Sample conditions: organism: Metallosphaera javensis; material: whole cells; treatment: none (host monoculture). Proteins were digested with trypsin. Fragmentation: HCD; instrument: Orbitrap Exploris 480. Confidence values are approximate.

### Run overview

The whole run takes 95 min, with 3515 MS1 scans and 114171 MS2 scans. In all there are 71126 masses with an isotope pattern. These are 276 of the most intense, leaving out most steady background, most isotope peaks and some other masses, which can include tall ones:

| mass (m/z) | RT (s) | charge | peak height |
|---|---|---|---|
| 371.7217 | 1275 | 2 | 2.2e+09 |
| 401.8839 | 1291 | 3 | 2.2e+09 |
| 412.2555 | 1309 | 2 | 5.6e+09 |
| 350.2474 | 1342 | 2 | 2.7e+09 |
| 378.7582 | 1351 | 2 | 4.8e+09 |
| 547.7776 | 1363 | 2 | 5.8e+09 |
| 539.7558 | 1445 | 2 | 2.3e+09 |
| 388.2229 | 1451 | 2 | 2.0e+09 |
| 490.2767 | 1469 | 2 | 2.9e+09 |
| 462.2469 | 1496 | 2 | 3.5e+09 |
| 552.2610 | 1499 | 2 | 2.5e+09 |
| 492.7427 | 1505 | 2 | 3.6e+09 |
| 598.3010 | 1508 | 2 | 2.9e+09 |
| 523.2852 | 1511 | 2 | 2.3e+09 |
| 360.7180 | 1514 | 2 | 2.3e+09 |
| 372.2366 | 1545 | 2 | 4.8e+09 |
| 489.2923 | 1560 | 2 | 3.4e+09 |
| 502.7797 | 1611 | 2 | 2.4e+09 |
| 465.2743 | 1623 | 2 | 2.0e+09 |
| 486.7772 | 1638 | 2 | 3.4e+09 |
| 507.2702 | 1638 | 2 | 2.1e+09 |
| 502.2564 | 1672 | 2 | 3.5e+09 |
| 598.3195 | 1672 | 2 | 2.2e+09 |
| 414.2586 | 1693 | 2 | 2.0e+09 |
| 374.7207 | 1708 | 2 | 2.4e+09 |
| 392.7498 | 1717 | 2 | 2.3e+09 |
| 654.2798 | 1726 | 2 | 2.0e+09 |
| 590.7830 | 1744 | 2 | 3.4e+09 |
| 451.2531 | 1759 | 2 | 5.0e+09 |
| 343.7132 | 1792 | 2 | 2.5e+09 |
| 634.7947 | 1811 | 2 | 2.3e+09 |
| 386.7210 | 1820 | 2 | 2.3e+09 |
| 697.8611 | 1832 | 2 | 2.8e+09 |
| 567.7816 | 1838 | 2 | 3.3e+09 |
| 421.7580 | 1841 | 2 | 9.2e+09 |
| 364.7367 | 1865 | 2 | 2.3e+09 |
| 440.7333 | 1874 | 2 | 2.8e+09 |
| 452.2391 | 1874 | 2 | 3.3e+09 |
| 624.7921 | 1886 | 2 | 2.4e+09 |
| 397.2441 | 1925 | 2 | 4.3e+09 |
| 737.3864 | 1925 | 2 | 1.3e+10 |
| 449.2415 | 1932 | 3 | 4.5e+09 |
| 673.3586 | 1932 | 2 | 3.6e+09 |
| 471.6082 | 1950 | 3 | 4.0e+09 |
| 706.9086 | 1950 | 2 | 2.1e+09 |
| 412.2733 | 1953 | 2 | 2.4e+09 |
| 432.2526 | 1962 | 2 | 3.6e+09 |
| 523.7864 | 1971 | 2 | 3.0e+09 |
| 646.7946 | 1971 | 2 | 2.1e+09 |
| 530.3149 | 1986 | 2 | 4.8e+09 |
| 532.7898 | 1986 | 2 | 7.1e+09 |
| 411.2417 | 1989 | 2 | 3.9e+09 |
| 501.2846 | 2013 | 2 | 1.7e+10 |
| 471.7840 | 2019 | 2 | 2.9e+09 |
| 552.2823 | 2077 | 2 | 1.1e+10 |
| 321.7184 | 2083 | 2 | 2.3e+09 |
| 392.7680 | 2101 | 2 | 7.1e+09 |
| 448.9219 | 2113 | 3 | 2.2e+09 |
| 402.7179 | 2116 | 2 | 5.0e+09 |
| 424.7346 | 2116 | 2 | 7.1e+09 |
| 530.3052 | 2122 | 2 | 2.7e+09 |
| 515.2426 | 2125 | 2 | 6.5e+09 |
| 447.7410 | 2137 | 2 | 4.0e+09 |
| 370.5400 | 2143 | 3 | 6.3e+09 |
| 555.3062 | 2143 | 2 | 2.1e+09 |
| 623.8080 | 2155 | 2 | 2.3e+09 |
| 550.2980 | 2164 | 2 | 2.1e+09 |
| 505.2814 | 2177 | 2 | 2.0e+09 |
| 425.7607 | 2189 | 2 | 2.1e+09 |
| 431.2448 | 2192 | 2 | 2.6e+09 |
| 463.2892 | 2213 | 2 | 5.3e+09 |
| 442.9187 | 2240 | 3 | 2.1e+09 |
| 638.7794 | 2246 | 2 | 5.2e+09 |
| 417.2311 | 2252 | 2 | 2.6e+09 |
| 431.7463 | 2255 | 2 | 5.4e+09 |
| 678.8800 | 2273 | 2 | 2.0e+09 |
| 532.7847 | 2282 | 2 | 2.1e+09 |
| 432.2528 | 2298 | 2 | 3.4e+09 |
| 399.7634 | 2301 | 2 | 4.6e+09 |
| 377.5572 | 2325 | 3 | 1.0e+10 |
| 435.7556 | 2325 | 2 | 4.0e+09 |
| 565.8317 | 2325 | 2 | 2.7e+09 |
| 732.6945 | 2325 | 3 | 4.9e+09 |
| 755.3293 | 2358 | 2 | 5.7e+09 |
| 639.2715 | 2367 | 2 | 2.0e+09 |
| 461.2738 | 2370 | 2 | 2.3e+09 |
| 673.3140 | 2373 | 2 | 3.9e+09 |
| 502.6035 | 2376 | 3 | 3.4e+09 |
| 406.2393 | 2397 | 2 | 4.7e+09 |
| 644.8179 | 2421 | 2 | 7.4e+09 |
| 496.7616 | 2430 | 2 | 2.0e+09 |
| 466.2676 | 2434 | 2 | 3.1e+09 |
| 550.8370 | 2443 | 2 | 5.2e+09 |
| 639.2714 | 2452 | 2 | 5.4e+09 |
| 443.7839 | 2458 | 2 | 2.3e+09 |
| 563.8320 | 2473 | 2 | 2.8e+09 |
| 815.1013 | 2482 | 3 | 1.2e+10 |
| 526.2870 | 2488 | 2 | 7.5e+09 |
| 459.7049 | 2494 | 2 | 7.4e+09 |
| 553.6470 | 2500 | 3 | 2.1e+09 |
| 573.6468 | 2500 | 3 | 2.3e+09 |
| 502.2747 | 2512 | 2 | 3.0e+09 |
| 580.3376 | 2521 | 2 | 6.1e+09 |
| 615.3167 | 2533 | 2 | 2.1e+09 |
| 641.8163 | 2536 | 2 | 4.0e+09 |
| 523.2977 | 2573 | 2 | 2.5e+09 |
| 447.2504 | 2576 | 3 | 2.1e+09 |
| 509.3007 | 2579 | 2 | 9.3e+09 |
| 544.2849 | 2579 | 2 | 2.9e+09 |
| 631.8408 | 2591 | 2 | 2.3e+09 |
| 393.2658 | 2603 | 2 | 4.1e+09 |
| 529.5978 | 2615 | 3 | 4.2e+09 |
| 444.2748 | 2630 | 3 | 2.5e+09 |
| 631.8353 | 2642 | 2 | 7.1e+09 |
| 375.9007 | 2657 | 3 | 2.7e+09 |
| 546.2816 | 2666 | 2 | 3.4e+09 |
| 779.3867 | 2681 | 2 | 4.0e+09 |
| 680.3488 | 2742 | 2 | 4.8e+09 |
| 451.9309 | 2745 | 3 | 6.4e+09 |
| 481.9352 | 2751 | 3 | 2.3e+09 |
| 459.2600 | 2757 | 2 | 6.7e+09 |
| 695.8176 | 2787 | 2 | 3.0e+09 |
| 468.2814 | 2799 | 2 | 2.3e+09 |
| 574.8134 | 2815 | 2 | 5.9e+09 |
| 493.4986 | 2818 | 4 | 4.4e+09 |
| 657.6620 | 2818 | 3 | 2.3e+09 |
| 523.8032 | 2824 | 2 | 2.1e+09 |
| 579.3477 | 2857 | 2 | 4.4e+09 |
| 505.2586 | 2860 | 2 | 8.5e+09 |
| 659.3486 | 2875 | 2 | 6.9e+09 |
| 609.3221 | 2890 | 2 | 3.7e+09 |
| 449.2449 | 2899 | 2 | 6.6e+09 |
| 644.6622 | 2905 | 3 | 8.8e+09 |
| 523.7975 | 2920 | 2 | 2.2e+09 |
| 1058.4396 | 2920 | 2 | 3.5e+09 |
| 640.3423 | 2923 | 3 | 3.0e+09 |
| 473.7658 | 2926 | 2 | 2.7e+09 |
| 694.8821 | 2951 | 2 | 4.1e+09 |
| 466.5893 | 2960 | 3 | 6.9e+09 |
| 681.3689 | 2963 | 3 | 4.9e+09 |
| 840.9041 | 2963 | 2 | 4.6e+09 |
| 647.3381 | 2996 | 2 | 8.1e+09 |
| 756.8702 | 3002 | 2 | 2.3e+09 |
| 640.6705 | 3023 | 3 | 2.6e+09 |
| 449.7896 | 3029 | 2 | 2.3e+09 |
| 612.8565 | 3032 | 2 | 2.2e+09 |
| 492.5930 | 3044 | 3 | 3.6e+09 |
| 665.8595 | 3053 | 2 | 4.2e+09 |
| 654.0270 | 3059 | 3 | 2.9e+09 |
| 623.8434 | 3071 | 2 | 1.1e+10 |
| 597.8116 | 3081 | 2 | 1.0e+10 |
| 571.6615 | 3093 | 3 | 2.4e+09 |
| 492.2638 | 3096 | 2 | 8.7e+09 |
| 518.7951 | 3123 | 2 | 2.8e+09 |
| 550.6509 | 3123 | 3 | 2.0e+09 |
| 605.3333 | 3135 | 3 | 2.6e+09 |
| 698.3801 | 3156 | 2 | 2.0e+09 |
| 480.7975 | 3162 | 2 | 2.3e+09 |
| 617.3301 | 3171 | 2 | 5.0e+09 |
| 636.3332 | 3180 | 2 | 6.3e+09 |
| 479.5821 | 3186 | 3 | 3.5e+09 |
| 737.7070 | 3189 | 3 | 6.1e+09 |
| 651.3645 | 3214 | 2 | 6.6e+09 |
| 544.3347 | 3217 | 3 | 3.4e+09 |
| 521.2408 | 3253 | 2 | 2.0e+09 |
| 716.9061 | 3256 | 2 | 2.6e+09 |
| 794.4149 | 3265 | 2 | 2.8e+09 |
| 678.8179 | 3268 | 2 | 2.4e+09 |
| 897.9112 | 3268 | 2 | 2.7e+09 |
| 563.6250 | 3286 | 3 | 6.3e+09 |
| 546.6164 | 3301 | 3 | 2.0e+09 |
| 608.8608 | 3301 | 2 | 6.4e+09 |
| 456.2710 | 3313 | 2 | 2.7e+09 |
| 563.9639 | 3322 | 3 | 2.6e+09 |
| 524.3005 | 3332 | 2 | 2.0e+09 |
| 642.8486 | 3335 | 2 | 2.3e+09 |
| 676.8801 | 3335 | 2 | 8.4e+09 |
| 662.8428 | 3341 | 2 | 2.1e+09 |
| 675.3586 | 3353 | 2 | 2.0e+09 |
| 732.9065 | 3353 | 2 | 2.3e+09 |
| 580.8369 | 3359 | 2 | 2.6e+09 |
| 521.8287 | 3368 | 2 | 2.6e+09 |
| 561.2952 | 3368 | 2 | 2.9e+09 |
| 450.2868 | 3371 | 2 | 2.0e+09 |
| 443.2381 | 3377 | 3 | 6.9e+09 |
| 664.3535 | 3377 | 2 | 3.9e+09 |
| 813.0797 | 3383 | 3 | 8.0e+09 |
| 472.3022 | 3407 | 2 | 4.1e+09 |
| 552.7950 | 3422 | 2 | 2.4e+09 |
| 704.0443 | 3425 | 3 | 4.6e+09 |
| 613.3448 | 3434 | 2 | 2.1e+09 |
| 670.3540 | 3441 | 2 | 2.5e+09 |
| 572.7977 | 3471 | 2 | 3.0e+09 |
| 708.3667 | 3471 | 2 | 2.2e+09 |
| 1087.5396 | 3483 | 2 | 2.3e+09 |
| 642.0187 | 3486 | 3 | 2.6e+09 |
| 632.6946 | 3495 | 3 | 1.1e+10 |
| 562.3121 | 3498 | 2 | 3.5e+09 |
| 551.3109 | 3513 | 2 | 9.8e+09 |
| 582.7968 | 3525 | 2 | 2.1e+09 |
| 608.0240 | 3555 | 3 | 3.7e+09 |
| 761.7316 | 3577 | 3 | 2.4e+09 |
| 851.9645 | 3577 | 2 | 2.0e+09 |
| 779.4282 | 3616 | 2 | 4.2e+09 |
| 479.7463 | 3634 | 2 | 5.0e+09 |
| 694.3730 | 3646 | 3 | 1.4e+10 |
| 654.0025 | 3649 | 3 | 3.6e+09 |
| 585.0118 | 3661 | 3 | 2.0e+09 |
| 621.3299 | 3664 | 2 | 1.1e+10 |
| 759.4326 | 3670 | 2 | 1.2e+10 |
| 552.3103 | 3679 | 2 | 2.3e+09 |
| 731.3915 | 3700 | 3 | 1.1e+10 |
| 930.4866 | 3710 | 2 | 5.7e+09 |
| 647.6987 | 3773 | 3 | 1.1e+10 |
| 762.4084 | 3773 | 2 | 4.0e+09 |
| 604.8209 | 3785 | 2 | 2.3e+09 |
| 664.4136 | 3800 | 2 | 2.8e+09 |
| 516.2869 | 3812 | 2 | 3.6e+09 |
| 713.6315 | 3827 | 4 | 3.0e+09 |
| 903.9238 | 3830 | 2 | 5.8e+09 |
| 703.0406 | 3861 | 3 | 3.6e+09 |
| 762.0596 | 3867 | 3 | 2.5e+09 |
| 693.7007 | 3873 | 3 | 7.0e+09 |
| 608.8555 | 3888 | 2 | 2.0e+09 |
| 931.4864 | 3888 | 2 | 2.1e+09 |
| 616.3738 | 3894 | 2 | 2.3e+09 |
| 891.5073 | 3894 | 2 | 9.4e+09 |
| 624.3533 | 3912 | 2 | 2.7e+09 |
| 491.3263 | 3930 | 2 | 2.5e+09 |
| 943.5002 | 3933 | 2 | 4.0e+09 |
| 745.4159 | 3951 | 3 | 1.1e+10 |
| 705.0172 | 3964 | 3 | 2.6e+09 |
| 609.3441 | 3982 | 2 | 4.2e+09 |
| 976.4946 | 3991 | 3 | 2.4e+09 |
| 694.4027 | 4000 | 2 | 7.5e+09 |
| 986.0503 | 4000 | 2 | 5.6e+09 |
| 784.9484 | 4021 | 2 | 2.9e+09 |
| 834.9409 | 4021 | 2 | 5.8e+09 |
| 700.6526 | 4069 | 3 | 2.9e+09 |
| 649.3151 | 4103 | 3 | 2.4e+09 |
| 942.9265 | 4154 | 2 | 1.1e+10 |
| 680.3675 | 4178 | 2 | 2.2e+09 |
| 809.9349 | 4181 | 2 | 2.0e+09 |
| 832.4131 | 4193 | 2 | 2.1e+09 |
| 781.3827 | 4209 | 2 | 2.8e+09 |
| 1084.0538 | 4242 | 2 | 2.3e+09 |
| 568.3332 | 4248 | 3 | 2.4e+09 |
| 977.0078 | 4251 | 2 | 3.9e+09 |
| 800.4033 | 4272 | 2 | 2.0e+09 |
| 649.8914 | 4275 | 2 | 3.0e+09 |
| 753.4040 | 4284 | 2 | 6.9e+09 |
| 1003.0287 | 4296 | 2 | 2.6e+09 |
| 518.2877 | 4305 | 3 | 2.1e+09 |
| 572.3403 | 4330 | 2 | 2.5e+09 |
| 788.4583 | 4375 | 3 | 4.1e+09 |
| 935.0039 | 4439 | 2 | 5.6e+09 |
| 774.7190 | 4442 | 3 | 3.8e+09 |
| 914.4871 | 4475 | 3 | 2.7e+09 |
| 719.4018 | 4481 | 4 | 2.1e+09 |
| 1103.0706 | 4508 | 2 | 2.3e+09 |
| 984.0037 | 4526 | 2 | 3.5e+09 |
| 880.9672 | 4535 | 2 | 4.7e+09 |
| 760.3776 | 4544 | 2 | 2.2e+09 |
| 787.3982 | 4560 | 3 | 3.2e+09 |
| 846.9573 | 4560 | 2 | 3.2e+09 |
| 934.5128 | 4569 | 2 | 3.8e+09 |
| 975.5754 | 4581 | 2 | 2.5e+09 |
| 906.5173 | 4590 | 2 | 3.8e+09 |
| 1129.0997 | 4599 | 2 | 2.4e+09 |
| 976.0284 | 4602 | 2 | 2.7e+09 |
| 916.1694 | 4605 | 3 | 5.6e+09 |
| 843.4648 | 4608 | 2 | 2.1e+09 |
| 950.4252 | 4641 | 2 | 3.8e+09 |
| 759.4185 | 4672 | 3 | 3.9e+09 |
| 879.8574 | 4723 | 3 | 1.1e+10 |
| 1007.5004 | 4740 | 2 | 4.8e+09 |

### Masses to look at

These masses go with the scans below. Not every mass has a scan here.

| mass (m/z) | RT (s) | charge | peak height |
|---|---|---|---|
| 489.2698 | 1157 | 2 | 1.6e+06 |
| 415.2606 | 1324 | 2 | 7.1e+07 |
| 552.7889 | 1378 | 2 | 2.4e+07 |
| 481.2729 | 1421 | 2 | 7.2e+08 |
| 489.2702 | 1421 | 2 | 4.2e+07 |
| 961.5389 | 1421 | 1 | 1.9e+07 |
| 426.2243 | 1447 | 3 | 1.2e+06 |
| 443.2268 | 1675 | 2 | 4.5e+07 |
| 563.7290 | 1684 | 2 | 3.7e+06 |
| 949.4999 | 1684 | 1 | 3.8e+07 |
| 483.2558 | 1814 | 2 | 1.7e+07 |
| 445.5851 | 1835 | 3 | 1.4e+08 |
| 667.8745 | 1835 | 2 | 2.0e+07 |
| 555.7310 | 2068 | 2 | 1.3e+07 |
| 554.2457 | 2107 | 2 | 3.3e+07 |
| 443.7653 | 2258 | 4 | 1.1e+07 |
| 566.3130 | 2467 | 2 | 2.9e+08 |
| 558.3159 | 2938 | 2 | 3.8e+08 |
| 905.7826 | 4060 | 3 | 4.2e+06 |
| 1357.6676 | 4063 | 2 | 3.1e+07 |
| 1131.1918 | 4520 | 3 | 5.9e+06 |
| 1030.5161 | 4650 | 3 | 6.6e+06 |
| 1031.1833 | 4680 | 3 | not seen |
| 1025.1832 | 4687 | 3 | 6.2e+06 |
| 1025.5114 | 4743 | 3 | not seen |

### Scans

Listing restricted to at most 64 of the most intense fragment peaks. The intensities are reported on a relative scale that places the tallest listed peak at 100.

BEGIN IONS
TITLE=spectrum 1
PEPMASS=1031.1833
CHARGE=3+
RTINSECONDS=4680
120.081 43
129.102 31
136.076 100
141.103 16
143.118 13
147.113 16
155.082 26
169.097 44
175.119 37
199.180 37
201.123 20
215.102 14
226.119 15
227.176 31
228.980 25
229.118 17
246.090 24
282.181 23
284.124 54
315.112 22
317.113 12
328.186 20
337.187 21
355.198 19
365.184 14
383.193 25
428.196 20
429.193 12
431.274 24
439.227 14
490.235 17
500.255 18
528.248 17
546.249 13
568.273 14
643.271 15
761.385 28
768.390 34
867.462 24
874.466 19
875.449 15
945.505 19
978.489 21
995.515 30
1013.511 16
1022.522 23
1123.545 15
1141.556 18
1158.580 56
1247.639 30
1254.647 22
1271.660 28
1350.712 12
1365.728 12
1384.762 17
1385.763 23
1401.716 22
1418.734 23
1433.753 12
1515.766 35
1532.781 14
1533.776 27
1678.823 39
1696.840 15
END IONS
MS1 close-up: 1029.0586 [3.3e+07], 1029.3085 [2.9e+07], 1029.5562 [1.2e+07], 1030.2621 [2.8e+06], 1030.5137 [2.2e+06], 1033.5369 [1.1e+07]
Assignments:
mz,ion
147.113,y1 +K
431.274,y3 +QR
761.385,y7
874.466,y8 +L
945.505,y9 +A
1401.716,y13
1532.781,y14 +M
978.489,y17^2 +IFY
227.176,b2 +LI
1247.639,b11
129.102,y1-18
1515.766,y14-17
1678.823,y15-17
199.180,a2
120.081,imm(F)
136.076,imm(Y)
1533.776,y14 M+1
Match: LIYPAM[Oxidation]QVSDIFYMDLDIALGGTDQRK via the M+2 peak - fairly confident, 85% / other - doubtful, 15%

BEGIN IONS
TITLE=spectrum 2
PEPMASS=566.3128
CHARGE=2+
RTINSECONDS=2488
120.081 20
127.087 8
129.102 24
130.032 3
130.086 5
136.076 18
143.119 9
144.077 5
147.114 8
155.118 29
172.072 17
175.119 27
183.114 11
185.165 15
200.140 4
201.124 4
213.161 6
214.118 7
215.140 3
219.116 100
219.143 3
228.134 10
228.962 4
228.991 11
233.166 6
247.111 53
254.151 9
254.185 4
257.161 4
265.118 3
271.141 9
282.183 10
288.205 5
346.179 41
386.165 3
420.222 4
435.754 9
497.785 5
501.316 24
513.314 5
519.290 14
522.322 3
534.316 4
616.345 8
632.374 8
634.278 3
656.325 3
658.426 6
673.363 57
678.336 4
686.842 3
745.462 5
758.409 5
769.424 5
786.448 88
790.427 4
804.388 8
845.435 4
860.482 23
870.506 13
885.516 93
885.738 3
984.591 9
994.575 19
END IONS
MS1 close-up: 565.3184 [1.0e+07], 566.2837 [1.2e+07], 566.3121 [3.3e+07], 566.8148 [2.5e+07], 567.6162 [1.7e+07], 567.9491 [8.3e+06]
Assignments:
mz,ion
175.119,y1 +R
501.316,y4 +NLV
616.345,y5 +D
673.363,y6 +G
786.448,y7 +L
885.516,y8 +V
984.591,y9 +V
247.111,b2 +M[Oxidation]V
346.179,b3 +V
257.161,y2-17
769.424,y7-17
183.114,b2-64
282.183,b3-64
219.116,a2
534.316,precursor-64^2
185.165,int VL-28
200.140,int NL-28
213.161,int VL
228.134,int NL
Match: M[Oxidation]VVLGDNLVR - confident, 99%

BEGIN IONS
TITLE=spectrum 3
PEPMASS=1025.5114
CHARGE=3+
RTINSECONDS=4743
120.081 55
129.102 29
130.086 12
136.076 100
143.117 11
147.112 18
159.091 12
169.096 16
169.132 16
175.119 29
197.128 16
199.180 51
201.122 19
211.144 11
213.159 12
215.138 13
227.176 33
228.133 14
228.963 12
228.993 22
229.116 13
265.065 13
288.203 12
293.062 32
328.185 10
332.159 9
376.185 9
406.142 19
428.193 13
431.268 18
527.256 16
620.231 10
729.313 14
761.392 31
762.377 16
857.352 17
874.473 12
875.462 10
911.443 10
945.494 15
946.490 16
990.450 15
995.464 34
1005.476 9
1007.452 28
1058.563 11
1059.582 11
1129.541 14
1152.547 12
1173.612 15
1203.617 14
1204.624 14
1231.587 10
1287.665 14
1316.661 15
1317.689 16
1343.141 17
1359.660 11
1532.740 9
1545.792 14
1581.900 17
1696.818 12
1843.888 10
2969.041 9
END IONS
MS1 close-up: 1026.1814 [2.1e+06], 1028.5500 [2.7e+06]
Assignments: none made
Match: not identified

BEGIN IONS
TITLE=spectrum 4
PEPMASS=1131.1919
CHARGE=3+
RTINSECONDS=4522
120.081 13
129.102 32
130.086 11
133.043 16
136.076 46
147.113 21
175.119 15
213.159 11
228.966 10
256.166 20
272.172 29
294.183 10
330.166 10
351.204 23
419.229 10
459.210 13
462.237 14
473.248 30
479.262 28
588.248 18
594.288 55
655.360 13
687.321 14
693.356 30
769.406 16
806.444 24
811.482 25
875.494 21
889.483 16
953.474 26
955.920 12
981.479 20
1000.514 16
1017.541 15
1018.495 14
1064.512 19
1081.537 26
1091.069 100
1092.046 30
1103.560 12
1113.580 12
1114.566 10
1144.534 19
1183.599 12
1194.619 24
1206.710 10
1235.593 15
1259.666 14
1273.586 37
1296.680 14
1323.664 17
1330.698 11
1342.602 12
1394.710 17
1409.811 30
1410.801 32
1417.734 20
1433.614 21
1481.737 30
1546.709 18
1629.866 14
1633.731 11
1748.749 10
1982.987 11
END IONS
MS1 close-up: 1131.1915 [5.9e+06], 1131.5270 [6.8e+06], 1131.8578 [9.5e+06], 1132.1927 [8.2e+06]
Assignments:
mz,ion
147.113,y1 +K
294.183,y2 +F
351.204,y3 +G
479.262,y4 +Q
594.288,y5 +D
693.356,y6 +V
806.444,y7 +L
256.166,b3 +GVV
419.229,b4 +Y
130.086,y1-17
462.237,y4-17
129.102,a2
120.081,imm(F)
133.043,imm(C(cam))
136.076,imm(Y)
Match: GVVYIHGGPDYEC[Carbamidomethyl]LSN[Deamidated]YSAEIQMLVDQGFK via the M+1 peak - leaning, 70% / GVVYIHGGPDYEC[Carbamidomethyl]LSNYSAEIQ[Deamidated]MLVDQGFK via the M+1 peak - doubtful, 15% / other - doubtful, 15%

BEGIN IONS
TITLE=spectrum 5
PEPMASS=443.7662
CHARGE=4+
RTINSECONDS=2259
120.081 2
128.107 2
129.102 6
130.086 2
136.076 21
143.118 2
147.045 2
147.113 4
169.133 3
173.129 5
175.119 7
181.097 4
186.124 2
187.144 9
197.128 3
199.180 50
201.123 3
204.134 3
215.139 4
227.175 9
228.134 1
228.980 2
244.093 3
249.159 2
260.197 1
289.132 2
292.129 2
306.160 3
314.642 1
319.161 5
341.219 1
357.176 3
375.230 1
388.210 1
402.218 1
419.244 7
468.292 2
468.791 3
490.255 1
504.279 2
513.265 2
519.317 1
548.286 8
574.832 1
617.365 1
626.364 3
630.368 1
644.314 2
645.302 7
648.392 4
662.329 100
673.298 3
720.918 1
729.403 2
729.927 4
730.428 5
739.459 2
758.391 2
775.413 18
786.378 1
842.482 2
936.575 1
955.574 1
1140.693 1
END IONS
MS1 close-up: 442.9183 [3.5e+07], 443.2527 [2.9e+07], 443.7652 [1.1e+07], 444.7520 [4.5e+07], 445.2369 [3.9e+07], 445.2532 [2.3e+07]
Assignments:
mz,ion
147.113,y1 +K
204.134,y2 +G
319.161,y3 +D
504.279,y5 +GK
617.365,y6 +I
648.392,y13^2
729.927,y14^2 +Y
201.123,b2 +VT
129.102,y1-18
130.086,y1-17
186.124,y2-18
720.918,y14-18^2
173.129,a2
136.076,imm(Y)
730.428,y14^2 M+1
Match: VTIYAGRPAIIIGKDGK - confident, 99%

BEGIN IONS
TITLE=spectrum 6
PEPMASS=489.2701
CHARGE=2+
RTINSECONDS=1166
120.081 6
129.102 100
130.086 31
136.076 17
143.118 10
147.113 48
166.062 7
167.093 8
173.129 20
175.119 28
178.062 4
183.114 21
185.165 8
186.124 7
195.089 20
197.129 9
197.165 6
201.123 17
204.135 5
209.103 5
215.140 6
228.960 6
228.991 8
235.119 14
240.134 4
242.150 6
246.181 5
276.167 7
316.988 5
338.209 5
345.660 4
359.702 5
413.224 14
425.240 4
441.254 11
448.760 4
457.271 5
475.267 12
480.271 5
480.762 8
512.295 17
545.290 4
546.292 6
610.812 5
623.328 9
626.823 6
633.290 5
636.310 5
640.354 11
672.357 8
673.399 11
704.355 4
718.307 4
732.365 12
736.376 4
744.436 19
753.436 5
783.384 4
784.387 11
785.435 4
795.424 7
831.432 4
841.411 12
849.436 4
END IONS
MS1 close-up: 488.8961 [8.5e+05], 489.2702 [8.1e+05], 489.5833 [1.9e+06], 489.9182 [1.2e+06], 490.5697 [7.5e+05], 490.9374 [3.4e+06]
Assignments:
mz,ion
147.113,y1 +K
246.181,y2 +V
849.436,y7
633.290,b5
732.365,b6 +V
831.432,b7 +V
129.102,y1-18
130.086,y1-17
672.357,y6-64
457.271,precursor-64^2
480.271,precursor-18^2
480.762,precursor-17^2
Match: KIM[Oxidation]EDVVK - fairly confident, 95%

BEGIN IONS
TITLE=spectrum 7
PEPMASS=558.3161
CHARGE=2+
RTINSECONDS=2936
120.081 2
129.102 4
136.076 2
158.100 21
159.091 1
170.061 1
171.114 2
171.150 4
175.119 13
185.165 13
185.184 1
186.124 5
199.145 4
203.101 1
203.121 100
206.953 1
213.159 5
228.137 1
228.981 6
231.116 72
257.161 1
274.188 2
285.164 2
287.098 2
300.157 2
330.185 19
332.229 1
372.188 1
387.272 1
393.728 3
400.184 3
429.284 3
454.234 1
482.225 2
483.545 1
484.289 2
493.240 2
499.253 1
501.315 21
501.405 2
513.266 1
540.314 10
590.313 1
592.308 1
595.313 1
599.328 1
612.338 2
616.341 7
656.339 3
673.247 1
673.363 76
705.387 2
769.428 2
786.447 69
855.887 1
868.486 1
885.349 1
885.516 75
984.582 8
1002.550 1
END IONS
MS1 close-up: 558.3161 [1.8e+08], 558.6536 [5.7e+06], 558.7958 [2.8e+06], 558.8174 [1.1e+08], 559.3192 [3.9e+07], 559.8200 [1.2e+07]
Relative to scan 2, the neutral mass is about 15.99 Da lighter. The peaks in common include that scan's y1, y4, y5, y6, y7, y8 and y9. Shifted by that mass: scan 2's b2 to 231.116, b3 to 330.185.
Assignments:
mz,ion
175.119,y1 +R
274.188,y2 +V
387.272,y3 +L
501.315,y4 +N
616.341,y5 +D
673.363,y6 +G
786.447,y7 +L
393.728,y7^2
885.516,y8 +V
984.582,y9 +V
231.116,b2 +MV
330.185,b3 +V
257.161,y2-17
484.289,y4-17
656.339,y6-17
769.428,y7-17
868.486,y8-17
203.121,a2
171.114,int LG
171.150,int VV-28
185.165,int VL-28
199.145,int VV
213.159,int VL
287.098,int GDN
400.184,int LGDN
Match: MVVLGDNLVR - confident, 99%

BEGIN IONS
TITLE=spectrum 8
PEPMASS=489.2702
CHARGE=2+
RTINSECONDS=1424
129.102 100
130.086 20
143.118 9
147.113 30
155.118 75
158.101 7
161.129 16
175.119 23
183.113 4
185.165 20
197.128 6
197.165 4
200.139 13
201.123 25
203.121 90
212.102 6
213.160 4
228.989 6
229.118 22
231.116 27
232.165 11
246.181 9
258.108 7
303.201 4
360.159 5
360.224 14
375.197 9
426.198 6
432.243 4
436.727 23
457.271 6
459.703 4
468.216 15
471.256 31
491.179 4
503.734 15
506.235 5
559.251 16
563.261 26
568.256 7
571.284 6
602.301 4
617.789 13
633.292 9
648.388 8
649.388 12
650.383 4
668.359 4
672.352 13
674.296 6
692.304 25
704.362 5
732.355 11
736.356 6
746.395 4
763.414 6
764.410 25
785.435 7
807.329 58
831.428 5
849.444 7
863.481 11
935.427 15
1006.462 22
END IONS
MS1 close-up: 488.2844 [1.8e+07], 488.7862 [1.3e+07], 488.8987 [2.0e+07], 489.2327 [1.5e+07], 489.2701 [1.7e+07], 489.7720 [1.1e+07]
The same precursor as scan 6, but 4 min later. The peaks in common include that scan's b5, b6, b7, y1, y2 and y7.
Assignments:
mz,ion
147.113,y1 +K
246.181,y2 +V
736.356,y6
849.444,y7 +I
633.292,b5
732.355,b6 +V
831.428,b7 +V
129.102,y1-18
130.086,y1-17
672.352,y6-64
785.435,y7-64
668.359,b6-64
704.362,a6
457.271,precursor-64^2
Match: KIM[Oxidation]EDVVK - fairly confident, 90%

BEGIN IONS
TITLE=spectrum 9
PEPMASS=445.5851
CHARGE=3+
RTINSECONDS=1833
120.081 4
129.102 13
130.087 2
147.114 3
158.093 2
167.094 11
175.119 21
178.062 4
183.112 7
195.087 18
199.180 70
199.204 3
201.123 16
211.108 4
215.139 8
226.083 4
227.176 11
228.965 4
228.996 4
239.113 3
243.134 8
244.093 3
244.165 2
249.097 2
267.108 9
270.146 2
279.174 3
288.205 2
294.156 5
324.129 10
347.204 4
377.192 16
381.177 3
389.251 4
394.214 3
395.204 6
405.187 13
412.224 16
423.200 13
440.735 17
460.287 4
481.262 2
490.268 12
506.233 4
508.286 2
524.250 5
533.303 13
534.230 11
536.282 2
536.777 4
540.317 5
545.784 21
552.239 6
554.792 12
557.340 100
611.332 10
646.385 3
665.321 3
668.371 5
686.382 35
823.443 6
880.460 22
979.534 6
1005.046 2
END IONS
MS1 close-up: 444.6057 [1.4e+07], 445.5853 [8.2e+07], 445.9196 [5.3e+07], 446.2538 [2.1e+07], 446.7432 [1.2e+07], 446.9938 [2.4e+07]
Assignments:
mz,ion
175.119,y1 +R
288.205,y2 +I
389.251,y3 +T
460.287,y4 +A
557.340,y5 +P
279.174,y5^2
686.382,y6 +E
823.443,y7 +H
412.224,y7^2
880.460,y8 +G
440.735,y8^2
979.534,y9 +V
490.268,y9^2
554.792,y10^2 +E
611.332,y11^2 +I
227.176,b2 +LI
158.093,y1-17
540.317,y5-17
668.371,y6-18
481.262,y9-18^2
545.784,y10-18^2
199.180,a2
167.094,int GH-28
195.087,int GH
215.139,int TI
239.113,int HE-28
243.134,int IE
249.097,int HE-18
267.108,int HE
270.146,int PAT
294.156,int VGH
324.129,int GHE
423.200,int EVGH
Match: LIEVGHEPATIR - confident, 99%

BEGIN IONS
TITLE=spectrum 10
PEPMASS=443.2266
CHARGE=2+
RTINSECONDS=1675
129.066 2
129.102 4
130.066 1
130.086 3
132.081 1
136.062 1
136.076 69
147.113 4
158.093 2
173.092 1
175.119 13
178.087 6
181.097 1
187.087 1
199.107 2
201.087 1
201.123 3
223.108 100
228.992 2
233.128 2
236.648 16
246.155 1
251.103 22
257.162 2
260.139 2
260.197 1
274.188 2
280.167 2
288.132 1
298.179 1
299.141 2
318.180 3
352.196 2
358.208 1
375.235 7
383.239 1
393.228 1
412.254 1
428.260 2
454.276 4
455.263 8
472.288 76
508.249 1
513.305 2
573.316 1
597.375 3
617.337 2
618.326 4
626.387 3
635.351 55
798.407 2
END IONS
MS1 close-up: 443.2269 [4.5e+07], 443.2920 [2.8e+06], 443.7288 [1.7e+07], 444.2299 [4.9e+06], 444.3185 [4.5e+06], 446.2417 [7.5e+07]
Assignments:
mz,ion
175.119,y1 +R
274.188,y2 +V
375.235,y3 +T
472.288,y4 +P
236.648,y4^2
635.351,y5 +Y
318.180,y5^2
798.407,y6 +Y
251.103,b2 +SY
158.093,y1-17
257.162,y2-17
358.208,y3-17
454.276,y4-18
455.263,y4-17
617.337,y5-18
618.326,y5-17
223.108,a2
181.097,int PT-18
199.107,int PT
201.123,int TV
136.076,imm(Y)
Match: SYYPTVR - confident, 99%

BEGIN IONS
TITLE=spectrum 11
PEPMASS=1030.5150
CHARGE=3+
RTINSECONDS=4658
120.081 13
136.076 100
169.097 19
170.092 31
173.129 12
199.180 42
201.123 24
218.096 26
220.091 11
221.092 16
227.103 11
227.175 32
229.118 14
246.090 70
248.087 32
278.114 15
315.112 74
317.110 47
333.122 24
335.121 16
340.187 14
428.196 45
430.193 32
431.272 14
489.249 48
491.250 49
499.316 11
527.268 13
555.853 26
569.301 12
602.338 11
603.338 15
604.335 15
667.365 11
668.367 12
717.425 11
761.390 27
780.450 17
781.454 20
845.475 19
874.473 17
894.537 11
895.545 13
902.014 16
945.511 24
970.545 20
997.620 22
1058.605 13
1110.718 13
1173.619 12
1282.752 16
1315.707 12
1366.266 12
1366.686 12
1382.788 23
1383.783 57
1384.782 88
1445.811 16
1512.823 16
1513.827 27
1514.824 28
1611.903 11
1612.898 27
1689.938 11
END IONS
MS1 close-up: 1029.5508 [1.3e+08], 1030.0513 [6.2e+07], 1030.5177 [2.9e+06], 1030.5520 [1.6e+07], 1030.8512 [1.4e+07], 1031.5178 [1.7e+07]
Assignments:
mz,ion
431.272,y3 +QRK
761.390,y7
874.473,y8 +L
945.511,y9 +A
1173.619,y11 +DI
227.175,b2 +LI
199.180,a2
120.081,imm(F)
136.076,imm(Y)
Match: LIYPAMQVSDIFYM[Oxidation]DLDIALGGTDQRK - tentative, 60% / LIYPAM[Oxidation]QVSDIFYMDLDIALGGTDQRK - doubtful, 30%
These differ only in where the modification sits.

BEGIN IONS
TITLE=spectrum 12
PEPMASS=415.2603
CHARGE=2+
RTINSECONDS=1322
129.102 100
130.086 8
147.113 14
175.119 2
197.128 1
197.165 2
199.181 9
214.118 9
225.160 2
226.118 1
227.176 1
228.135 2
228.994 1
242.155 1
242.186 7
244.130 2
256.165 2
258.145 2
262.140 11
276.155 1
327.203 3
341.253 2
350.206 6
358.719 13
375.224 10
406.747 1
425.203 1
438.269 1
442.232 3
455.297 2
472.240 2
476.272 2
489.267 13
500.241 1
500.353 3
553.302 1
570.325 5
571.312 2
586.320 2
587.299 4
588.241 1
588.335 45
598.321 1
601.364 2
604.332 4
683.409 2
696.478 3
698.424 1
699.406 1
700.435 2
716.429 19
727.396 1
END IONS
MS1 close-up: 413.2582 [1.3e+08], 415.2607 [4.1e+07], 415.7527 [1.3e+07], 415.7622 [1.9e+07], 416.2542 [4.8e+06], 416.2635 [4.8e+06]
Assignments:
mz,ion
147.113,y1 +K
375.224,y3 +EV
489.267,y4 +N
588.335,y5 +V
716.429,y6 +K
358.719,y6^2
242.186,b2 +IK
341.253,b3 +V
455.297,b4 +N
683.409,b6 +EV
129.102,y1-18
130.086,y1-17
472.240,y4-17
570.325,y5-18
571.312,y5-17
698.424,y6-18
699.406,y6-17
350.206,y6-17^2
225.160,b2-17
438.269,b4-17
406.747,precursor-17^2
214.118,int VN
442.232,int VNEV
Match: IKVNEVK - leaning, 70% / other - doubtful, 30%

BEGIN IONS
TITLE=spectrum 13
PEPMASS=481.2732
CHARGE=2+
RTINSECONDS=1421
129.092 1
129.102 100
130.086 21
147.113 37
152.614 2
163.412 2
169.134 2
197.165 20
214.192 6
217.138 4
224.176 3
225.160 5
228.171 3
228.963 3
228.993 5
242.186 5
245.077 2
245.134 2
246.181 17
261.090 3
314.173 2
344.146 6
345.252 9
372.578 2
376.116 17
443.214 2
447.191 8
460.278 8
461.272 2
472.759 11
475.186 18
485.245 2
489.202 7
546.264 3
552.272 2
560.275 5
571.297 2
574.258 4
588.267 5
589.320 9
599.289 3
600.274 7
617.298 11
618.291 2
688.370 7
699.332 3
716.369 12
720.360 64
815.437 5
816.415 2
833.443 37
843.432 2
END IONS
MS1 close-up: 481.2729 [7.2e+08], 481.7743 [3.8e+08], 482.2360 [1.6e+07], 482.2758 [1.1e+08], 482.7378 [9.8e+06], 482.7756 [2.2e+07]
Compared with scan 6, this peptide measures about 15.99 Da lighter. The peaks in common include that scan's y1 and y2. Shifted by that mass: that scan's b5 to 617.298, b6 to 716.369, b7 to 815.437, y7 to 833.443.
Assignments:
mz,ion
147.113,y1 +K
246.181,y2 +V
345.252,y3 +V
460.278,y4 +D
589.320,y5 +E
720.360,y6 +M
833.443,y7 +I
242.186,b2 +KI
617.298,b5 +MED
716.369,b6 +V
815.437,b7 +V
129.102,y1-18
130.086,y1-17
228.171,y2-18
816.415,y7-17
224.176,b2-18
225.160,b2-17
485.245,b4-17
599.289,b5-18
600.274,b5-17
699.332,b6-17
214.192,a2
688.370,a6
472.759,precursor-17^2
217.138,int IM-28
245.077,int ED
245.134,int IM
261.090,int ME
314.173,int DVV
344.146,int EDV
376.116,int MED
443.214,int EDVV
475.186,int MEDV
489.202,int IMED
Match: KIMEDVVK - confident, 99%

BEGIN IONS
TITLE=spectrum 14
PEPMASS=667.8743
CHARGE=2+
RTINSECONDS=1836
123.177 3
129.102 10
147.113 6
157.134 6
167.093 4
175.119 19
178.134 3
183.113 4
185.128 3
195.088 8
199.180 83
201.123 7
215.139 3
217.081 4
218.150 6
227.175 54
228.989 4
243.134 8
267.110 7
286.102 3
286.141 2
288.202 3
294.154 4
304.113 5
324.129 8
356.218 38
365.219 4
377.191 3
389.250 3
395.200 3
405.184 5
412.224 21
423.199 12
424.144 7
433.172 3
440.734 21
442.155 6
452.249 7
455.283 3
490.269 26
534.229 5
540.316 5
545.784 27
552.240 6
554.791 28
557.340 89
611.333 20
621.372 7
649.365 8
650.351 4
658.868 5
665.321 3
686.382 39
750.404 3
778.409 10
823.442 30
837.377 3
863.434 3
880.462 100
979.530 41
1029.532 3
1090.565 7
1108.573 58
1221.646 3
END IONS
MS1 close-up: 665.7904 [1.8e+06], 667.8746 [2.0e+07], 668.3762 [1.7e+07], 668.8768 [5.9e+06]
The same neutral mass as scan 9, in a different charge state and at about the same time. Recurring here: that scan's y7, y7^2, y8, y8^2, y9, y9^2, y10^2 and y11^2.
Assignments:
mz,ion
175.119,y1 +R
288.202,y2 +I
389.250,y3 +T
557.340,y5 +PA
686.382,y6 +E
823.442,y7 +H
412.224,y7^2
880.462,y8 +G
440.734,y8^2
979.530,y9 +V
490.269,y9^2
1108.573,y10 +E
554.791,y10^2
1221.646,y11 +I
611.333,y11^2
227.175,b2 +LI
356.218,b3 +E
455.283,b4 +V
649.365,b6 +GH
778.409,b7 +E
540.316,y5-17
863.434,y8-17
1090.565,y10-18
545.784,y10-18^2
1029.532,b10-18
199.180,a2
621.372,a6
658.868,precursor-18^2
167.093,int GH-28
195.088,int GH
215.139,int TI
243.134,int IE
267.110,int HE
286.141,int EVG
294.154,int VGH
324.129,int GHE
423.199,int EVGH
Match: LIEVGHEPATIR - confident, 99%

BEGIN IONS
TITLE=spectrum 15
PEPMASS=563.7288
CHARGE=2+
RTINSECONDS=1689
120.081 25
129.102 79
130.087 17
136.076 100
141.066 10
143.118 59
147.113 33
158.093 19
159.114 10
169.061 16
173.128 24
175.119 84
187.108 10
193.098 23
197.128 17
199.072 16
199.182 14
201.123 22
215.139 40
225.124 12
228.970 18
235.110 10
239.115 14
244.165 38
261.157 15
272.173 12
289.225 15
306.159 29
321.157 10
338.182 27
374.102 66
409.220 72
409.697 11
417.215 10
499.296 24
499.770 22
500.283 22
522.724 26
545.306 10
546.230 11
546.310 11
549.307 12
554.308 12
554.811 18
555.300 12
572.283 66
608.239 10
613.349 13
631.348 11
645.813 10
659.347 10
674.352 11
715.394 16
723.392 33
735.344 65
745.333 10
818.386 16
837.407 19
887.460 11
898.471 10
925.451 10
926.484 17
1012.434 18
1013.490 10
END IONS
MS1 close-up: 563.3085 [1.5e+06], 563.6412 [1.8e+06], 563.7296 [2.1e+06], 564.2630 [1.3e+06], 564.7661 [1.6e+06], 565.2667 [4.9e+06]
Assignments:
mz,ion
175.119,y1 +R
338.182,y2 +Y
409.220,y3 +A
572.283,y4 +Y
735.344,y5 +Y
158.093,y1-17
321.157,y2-17
818.386,y6-64
374.102,b3-18
136.076,imm(Y)
Match: EDM[Oxidation]YYAYR - confident, 99%

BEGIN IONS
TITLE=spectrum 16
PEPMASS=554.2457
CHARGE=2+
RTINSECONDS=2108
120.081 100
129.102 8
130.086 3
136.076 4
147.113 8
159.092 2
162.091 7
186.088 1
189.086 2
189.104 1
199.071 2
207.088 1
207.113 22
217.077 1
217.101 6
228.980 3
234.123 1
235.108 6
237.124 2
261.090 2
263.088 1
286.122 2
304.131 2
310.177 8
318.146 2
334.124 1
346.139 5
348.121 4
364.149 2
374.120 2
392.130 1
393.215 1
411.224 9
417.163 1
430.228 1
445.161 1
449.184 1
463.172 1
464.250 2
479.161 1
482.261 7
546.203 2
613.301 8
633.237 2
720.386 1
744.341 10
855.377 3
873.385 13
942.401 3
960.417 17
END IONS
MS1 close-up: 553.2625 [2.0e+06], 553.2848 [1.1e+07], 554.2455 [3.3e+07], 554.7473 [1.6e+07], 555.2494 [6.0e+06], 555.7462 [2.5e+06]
Assignments:
mz,ion
147.113,y1 +K
310.177,y2 +Y
411.224,y3 +T
482.261,y4 +A
613.301,y5 +M
744.341,y6 +M
873.385,y7 +E
960.417,y8 +S
235.108,b2 +FS
364.149,b3 +E
129.102,y1-18
130.086,y1-17
393.215,y3-18
464.250,y4-18
855.377,y7-18
942.401,y8-18
346.139,b3-18
207.113,a2
261.090,int EM
263.088,int MM
286.122,int MAT-18
304.131,int MAT
334.124,int MMA
348.121,int SEM
374.120,int EMM-18
392.130,int EMM
479.161,int SEMM
120.081,imm(F)
136.076,imm(Y)
Match: FSEMMATYK - confident, 99%

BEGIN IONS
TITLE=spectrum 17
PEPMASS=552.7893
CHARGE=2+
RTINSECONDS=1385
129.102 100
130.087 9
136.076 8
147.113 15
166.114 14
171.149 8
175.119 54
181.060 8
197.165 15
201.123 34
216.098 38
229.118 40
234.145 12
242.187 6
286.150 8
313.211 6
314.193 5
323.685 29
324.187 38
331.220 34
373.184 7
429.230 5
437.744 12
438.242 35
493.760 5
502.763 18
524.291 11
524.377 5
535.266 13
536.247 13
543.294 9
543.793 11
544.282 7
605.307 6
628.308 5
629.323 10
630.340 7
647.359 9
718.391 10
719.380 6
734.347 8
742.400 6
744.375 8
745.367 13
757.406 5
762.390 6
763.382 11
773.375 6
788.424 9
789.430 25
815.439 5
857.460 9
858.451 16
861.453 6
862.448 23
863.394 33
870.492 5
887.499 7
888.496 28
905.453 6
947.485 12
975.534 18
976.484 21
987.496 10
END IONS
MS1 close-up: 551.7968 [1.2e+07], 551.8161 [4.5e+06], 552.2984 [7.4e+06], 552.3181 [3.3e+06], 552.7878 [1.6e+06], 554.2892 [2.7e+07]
Assignments:
mz,ion
175.119,y1 +R
605.307,y5
734.347,y6 +E
863.394,y7 +E
976.484,y8 +I
242.187,b2 +KI
544.282,precursor-17^2
Match: KIEEGEMIR - fairly confident, 90%

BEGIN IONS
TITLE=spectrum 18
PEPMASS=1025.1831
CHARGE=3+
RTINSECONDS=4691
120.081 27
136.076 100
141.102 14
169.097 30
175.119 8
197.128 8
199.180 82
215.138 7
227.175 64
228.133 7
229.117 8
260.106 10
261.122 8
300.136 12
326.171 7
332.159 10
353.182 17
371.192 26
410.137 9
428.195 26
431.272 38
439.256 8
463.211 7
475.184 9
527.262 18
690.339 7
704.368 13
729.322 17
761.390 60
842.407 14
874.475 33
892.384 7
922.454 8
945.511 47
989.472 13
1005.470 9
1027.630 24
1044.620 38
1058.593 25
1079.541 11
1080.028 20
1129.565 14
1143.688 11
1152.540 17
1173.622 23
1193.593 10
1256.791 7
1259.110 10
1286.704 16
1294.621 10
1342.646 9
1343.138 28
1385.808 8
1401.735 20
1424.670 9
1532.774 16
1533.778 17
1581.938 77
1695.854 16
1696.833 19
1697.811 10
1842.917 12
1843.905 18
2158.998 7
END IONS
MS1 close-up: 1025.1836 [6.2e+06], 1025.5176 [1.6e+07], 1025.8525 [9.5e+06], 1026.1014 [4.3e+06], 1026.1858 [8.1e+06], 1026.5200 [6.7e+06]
Assignments:
mz,ion
431.272,y3 +QRK
704.368,y6 +GTD
761.390,y7 +G
874.475,y8 +L
945.511,y9 +A
1058.593,y10 +I
1173.622,y11 +D
1286.704,y12 +L
1401.735,y13 +D
1532.774,y14 +M
1842.917,y16 +FY
1342.646,y24^2
227.175,b2 +LI
199.180,a2
141.102,int PA-28
169.097,int PA
228.133,int QV
229.117,int DI
260.106,int MQ
261.122,int YP
300.136,int PAM
332.159,int YPA
410.137,int YMD
428.195,int PAMQ
475.184,int MDLD
527.262,int PAMQV
120.081,imm(F)
136.076,imm(Y)
1533.778,y14 M+1
1843.905,y16 M+1
Match: LIYPAMQVSDIFYMDLDIALGGTDQRK - confident, 99%

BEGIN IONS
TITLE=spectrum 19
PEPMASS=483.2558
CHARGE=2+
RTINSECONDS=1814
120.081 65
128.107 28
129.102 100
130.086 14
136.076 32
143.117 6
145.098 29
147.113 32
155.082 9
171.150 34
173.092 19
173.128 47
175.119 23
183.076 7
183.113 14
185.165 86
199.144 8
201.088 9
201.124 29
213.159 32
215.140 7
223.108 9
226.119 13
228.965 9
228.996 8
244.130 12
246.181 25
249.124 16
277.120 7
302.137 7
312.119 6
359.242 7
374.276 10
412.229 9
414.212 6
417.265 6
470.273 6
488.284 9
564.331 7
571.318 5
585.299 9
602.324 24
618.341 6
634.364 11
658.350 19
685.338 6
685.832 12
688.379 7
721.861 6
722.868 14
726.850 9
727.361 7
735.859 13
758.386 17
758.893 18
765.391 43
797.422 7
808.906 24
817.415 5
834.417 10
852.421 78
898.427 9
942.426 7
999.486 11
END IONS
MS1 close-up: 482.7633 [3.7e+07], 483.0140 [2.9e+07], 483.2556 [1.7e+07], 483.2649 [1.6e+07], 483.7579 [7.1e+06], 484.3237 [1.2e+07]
Assignments:
mz,ion
175.119,y1 +R
359.242,y3 +AL
488.284,y4 +E
602.324,y5 +N
765.391,y6 +Y
852.421,y7 +S
201.124,b2 +IS
470.273,y4-18
585.299,y5-17
834.417,y7-18
183.113,b2-18
173.128,a2
136.076,imm(Y)
Match: ISYNEALR - confident, 98%

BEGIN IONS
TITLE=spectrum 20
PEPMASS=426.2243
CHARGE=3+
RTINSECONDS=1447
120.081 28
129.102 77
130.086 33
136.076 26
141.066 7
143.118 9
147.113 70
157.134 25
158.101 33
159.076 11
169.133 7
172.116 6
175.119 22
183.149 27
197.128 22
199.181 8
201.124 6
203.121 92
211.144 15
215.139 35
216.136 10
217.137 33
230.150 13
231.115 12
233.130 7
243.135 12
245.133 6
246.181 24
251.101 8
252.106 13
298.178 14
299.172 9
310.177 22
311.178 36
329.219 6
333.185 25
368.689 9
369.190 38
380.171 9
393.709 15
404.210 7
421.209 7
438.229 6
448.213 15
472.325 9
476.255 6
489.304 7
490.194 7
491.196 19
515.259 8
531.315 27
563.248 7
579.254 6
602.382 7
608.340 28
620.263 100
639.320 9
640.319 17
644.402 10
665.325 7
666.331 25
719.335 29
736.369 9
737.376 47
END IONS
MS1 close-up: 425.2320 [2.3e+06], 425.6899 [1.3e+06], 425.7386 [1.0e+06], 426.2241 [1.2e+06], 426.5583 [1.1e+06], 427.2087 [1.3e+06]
Assignments: none made
Match: no reliable match

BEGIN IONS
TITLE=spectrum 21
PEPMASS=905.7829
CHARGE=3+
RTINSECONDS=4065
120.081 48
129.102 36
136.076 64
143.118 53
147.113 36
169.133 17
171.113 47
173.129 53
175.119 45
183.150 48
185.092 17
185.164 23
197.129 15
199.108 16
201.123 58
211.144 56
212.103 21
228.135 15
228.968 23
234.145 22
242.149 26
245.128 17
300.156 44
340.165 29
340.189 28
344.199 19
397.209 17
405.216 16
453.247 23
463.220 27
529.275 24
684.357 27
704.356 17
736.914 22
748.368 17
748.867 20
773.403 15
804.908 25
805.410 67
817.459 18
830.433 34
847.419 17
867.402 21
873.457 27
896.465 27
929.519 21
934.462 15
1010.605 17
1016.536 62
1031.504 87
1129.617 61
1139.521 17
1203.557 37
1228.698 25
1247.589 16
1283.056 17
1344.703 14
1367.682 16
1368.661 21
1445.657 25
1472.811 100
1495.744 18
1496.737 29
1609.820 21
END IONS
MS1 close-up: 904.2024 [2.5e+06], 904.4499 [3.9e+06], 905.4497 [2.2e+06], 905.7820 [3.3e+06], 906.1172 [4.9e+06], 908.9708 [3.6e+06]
Assignments:
mz,ion
147.113,y1 +K
234.145,y2 +S
397.209,y3 +Y
199.108,y3^2
684.357,y6 +SSL
847.419,y7 +Y
934.462,y8 +S
1031.504,y9 +P
1203.557,y11 +GD
1445.657,y13 +NQ
171.113,b2 +GL
300.156,b3 +E
463.220,b4 +Y
704.356,b6 +IQ
129.102,y1-18
143.118,a2
340.165,int PNQ
405.216,int YIQ
453.247,int QLPN
136.076,imm(Y)
Match: GLEYIQLPNQINQGDPSYSSLYSK via the M+1 peak - confident, 98%

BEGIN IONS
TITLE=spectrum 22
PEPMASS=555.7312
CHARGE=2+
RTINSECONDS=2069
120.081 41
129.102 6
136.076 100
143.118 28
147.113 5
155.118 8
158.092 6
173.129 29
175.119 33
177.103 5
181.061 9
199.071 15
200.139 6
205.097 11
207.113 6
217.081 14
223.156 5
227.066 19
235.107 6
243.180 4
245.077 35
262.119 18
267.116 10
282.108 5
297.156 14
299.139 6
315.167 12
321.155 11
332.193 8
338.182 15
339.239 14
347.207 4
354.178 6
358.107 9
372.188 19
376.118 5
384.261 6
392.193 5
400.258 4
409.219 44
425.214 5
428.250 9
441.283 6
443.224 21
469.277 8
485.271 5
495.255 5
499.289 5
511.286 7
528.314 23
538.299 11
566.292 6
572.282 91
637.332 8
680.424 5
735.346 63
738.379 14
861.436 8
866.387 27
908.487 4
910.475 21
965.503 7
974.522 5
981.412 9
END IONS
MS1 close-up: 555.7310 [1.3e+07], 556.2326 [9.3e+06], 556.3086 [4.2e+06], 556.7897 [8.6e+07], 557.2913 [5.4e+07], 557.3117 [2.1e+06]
Compared with scan 15, this peptide measures about 16.00 Da lighter. Recurring here: that scan's y1, y2, y3, y4 and y5.
Assignments:
mz,ion
175.119,y1 +R
338.182,y2 +Y
409.219,y3 +A
572.282,y4 +Y
735.346,y5 +Y
866.387,y6 +M
981.412,y7 +D
245.077,b2 +ED
376.118,b3 +M
158.092,y1-17
321.155,y2-17
392.193,y3-17
227.066,b2-18
358.107,b3-18
217.081,a2
207.113,int YA-28
235.107,int YA
136.076,imm(Y)
Match: EDMYYAYR - confident, 99%

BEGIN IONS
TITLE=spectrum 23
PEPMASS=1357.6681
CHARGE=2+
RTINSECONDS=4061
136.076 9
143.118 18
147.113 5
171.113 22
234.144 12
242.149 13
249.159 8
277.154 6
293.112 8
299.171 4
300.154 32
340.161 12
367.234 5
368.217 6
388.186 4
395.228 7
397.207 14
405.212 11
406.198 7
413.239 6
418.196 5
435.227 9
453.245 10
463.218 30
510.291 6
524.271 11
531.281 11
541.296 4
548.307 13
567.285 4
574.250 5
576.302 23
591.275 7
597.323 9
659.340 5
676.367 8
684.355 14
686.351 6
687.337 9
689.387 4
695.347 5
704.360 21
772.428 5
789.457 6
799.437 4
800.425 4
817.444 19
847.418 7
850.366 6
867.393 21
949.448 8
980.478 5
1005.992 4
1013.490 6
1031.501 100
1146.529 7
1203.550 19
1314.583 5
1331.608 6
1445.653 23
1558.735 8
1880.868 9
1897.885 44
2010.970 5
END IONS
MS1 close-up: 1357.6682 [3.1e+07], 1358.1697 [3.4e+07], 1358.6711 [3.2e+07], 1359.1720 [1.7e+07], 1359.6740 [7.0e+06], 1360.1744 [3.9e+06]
Assignments:
mz,ion
147.113,y1 +K
234.144,y2 +S
397.207,y3 +Y
510.291,y4 +L
597.323,y5 +S
684.355,y6 +S
847.418,y7 +Y
1031.501,y9 +PS
1146.529,y10 +D
1203.550,y11 +G
1331.608,y12 +Q
1445.653,y13 +N
1558.735,y14 +I
1897.885,y17 +PNQ
949.448,y17^2
2010.970,y18 +L
1005.992,y18^2
171.113,b2 +GL
300.154,b3 +E
463.218,b4 +Y
576.302,b5 +I
704.360,b6 +Q
817.444,b7 +L
1013.490,y9-18
1314.583,y12-17
1880.868,y17-17
686.351,b6-18
687.337,b6-17
799.437,b7-18
143.118,a2
548.307,a5
676.367,a6
242.149,int IQ
249.159,int YI-28
277.154,int YI
293.112,int EY
340.161,int PNQ
388.186,int LEY-18
405.212,int YIQ
406.198,int LEY
453.245,int QLPN
567.285,int PNQIN
695.347,int PNQINQ
136.076,imm(Y)
Match: GLEYIQLPNQINQGDPSYSSLYSK - confident, 99%

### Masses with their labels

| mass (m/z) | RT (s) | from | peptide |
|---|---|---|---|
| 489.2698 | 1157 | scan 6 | KIM[Oxidation]EDVVK |
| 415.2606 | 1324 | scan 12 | IKVNEVK (uncertain) |
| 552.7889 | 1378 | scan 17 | KIEEGEMIR |
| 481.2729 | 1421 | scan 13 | KIMEDVVK |
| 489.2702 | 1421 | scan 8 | KIM[Oxidation]EDVVK |
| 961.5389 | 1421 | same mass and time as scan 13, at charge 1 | KIMEDVVK |
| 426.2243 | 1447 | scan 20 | unassigned |
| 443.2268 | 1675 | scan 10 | SYYPTVR |
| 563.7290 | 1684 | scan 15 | EDM[Oxidation]YYAYR |
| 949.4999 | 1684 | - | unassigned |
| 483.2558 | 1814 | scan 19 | ISYNEALR |
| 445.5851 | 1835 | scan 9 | LIEVGHEPATIR |
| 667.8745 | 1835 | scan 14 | LIEVGHEPATIR |
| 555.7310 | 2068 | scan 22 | EDMYYAYR |
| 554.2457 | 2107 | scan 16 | FSEMMATYK |
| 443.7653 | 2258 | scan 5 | VTIYAGRPAIIIGKDGK |
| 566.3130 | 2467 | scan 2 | M[Oxidation]VVLGDNLVR |
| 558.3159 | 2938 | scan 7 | MVVLGDNLVR |
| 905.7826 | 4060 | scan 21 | GLEYIQLPNQINQGDPSYSSLYSK via the M+1 peak |
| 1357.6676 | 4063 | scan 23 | GLEYIQLPNQINQGDPSYSSLYSK |
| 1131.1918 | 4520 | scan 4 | GVVYIHGGPDYEC[Carbamidomethyl]LSN[Deamidated]YSAEIQMLVDQGFK via the M+1 peak (uncertain) |
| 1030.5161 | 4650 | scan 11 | LIYPAMQVSDIFYM[Oxidation]DLDIALGGTDQRK (site uncertain) |
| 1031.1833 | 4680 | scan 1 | LIYPAM[Oxidation]QVSDIFYMDLDIALGGTDQRK via the M+2 peak |
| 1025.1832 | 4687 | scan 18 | LIYPAMQVSDIFYMDLDIALGGTDQRK |
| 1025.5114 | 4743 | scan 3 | unassigned |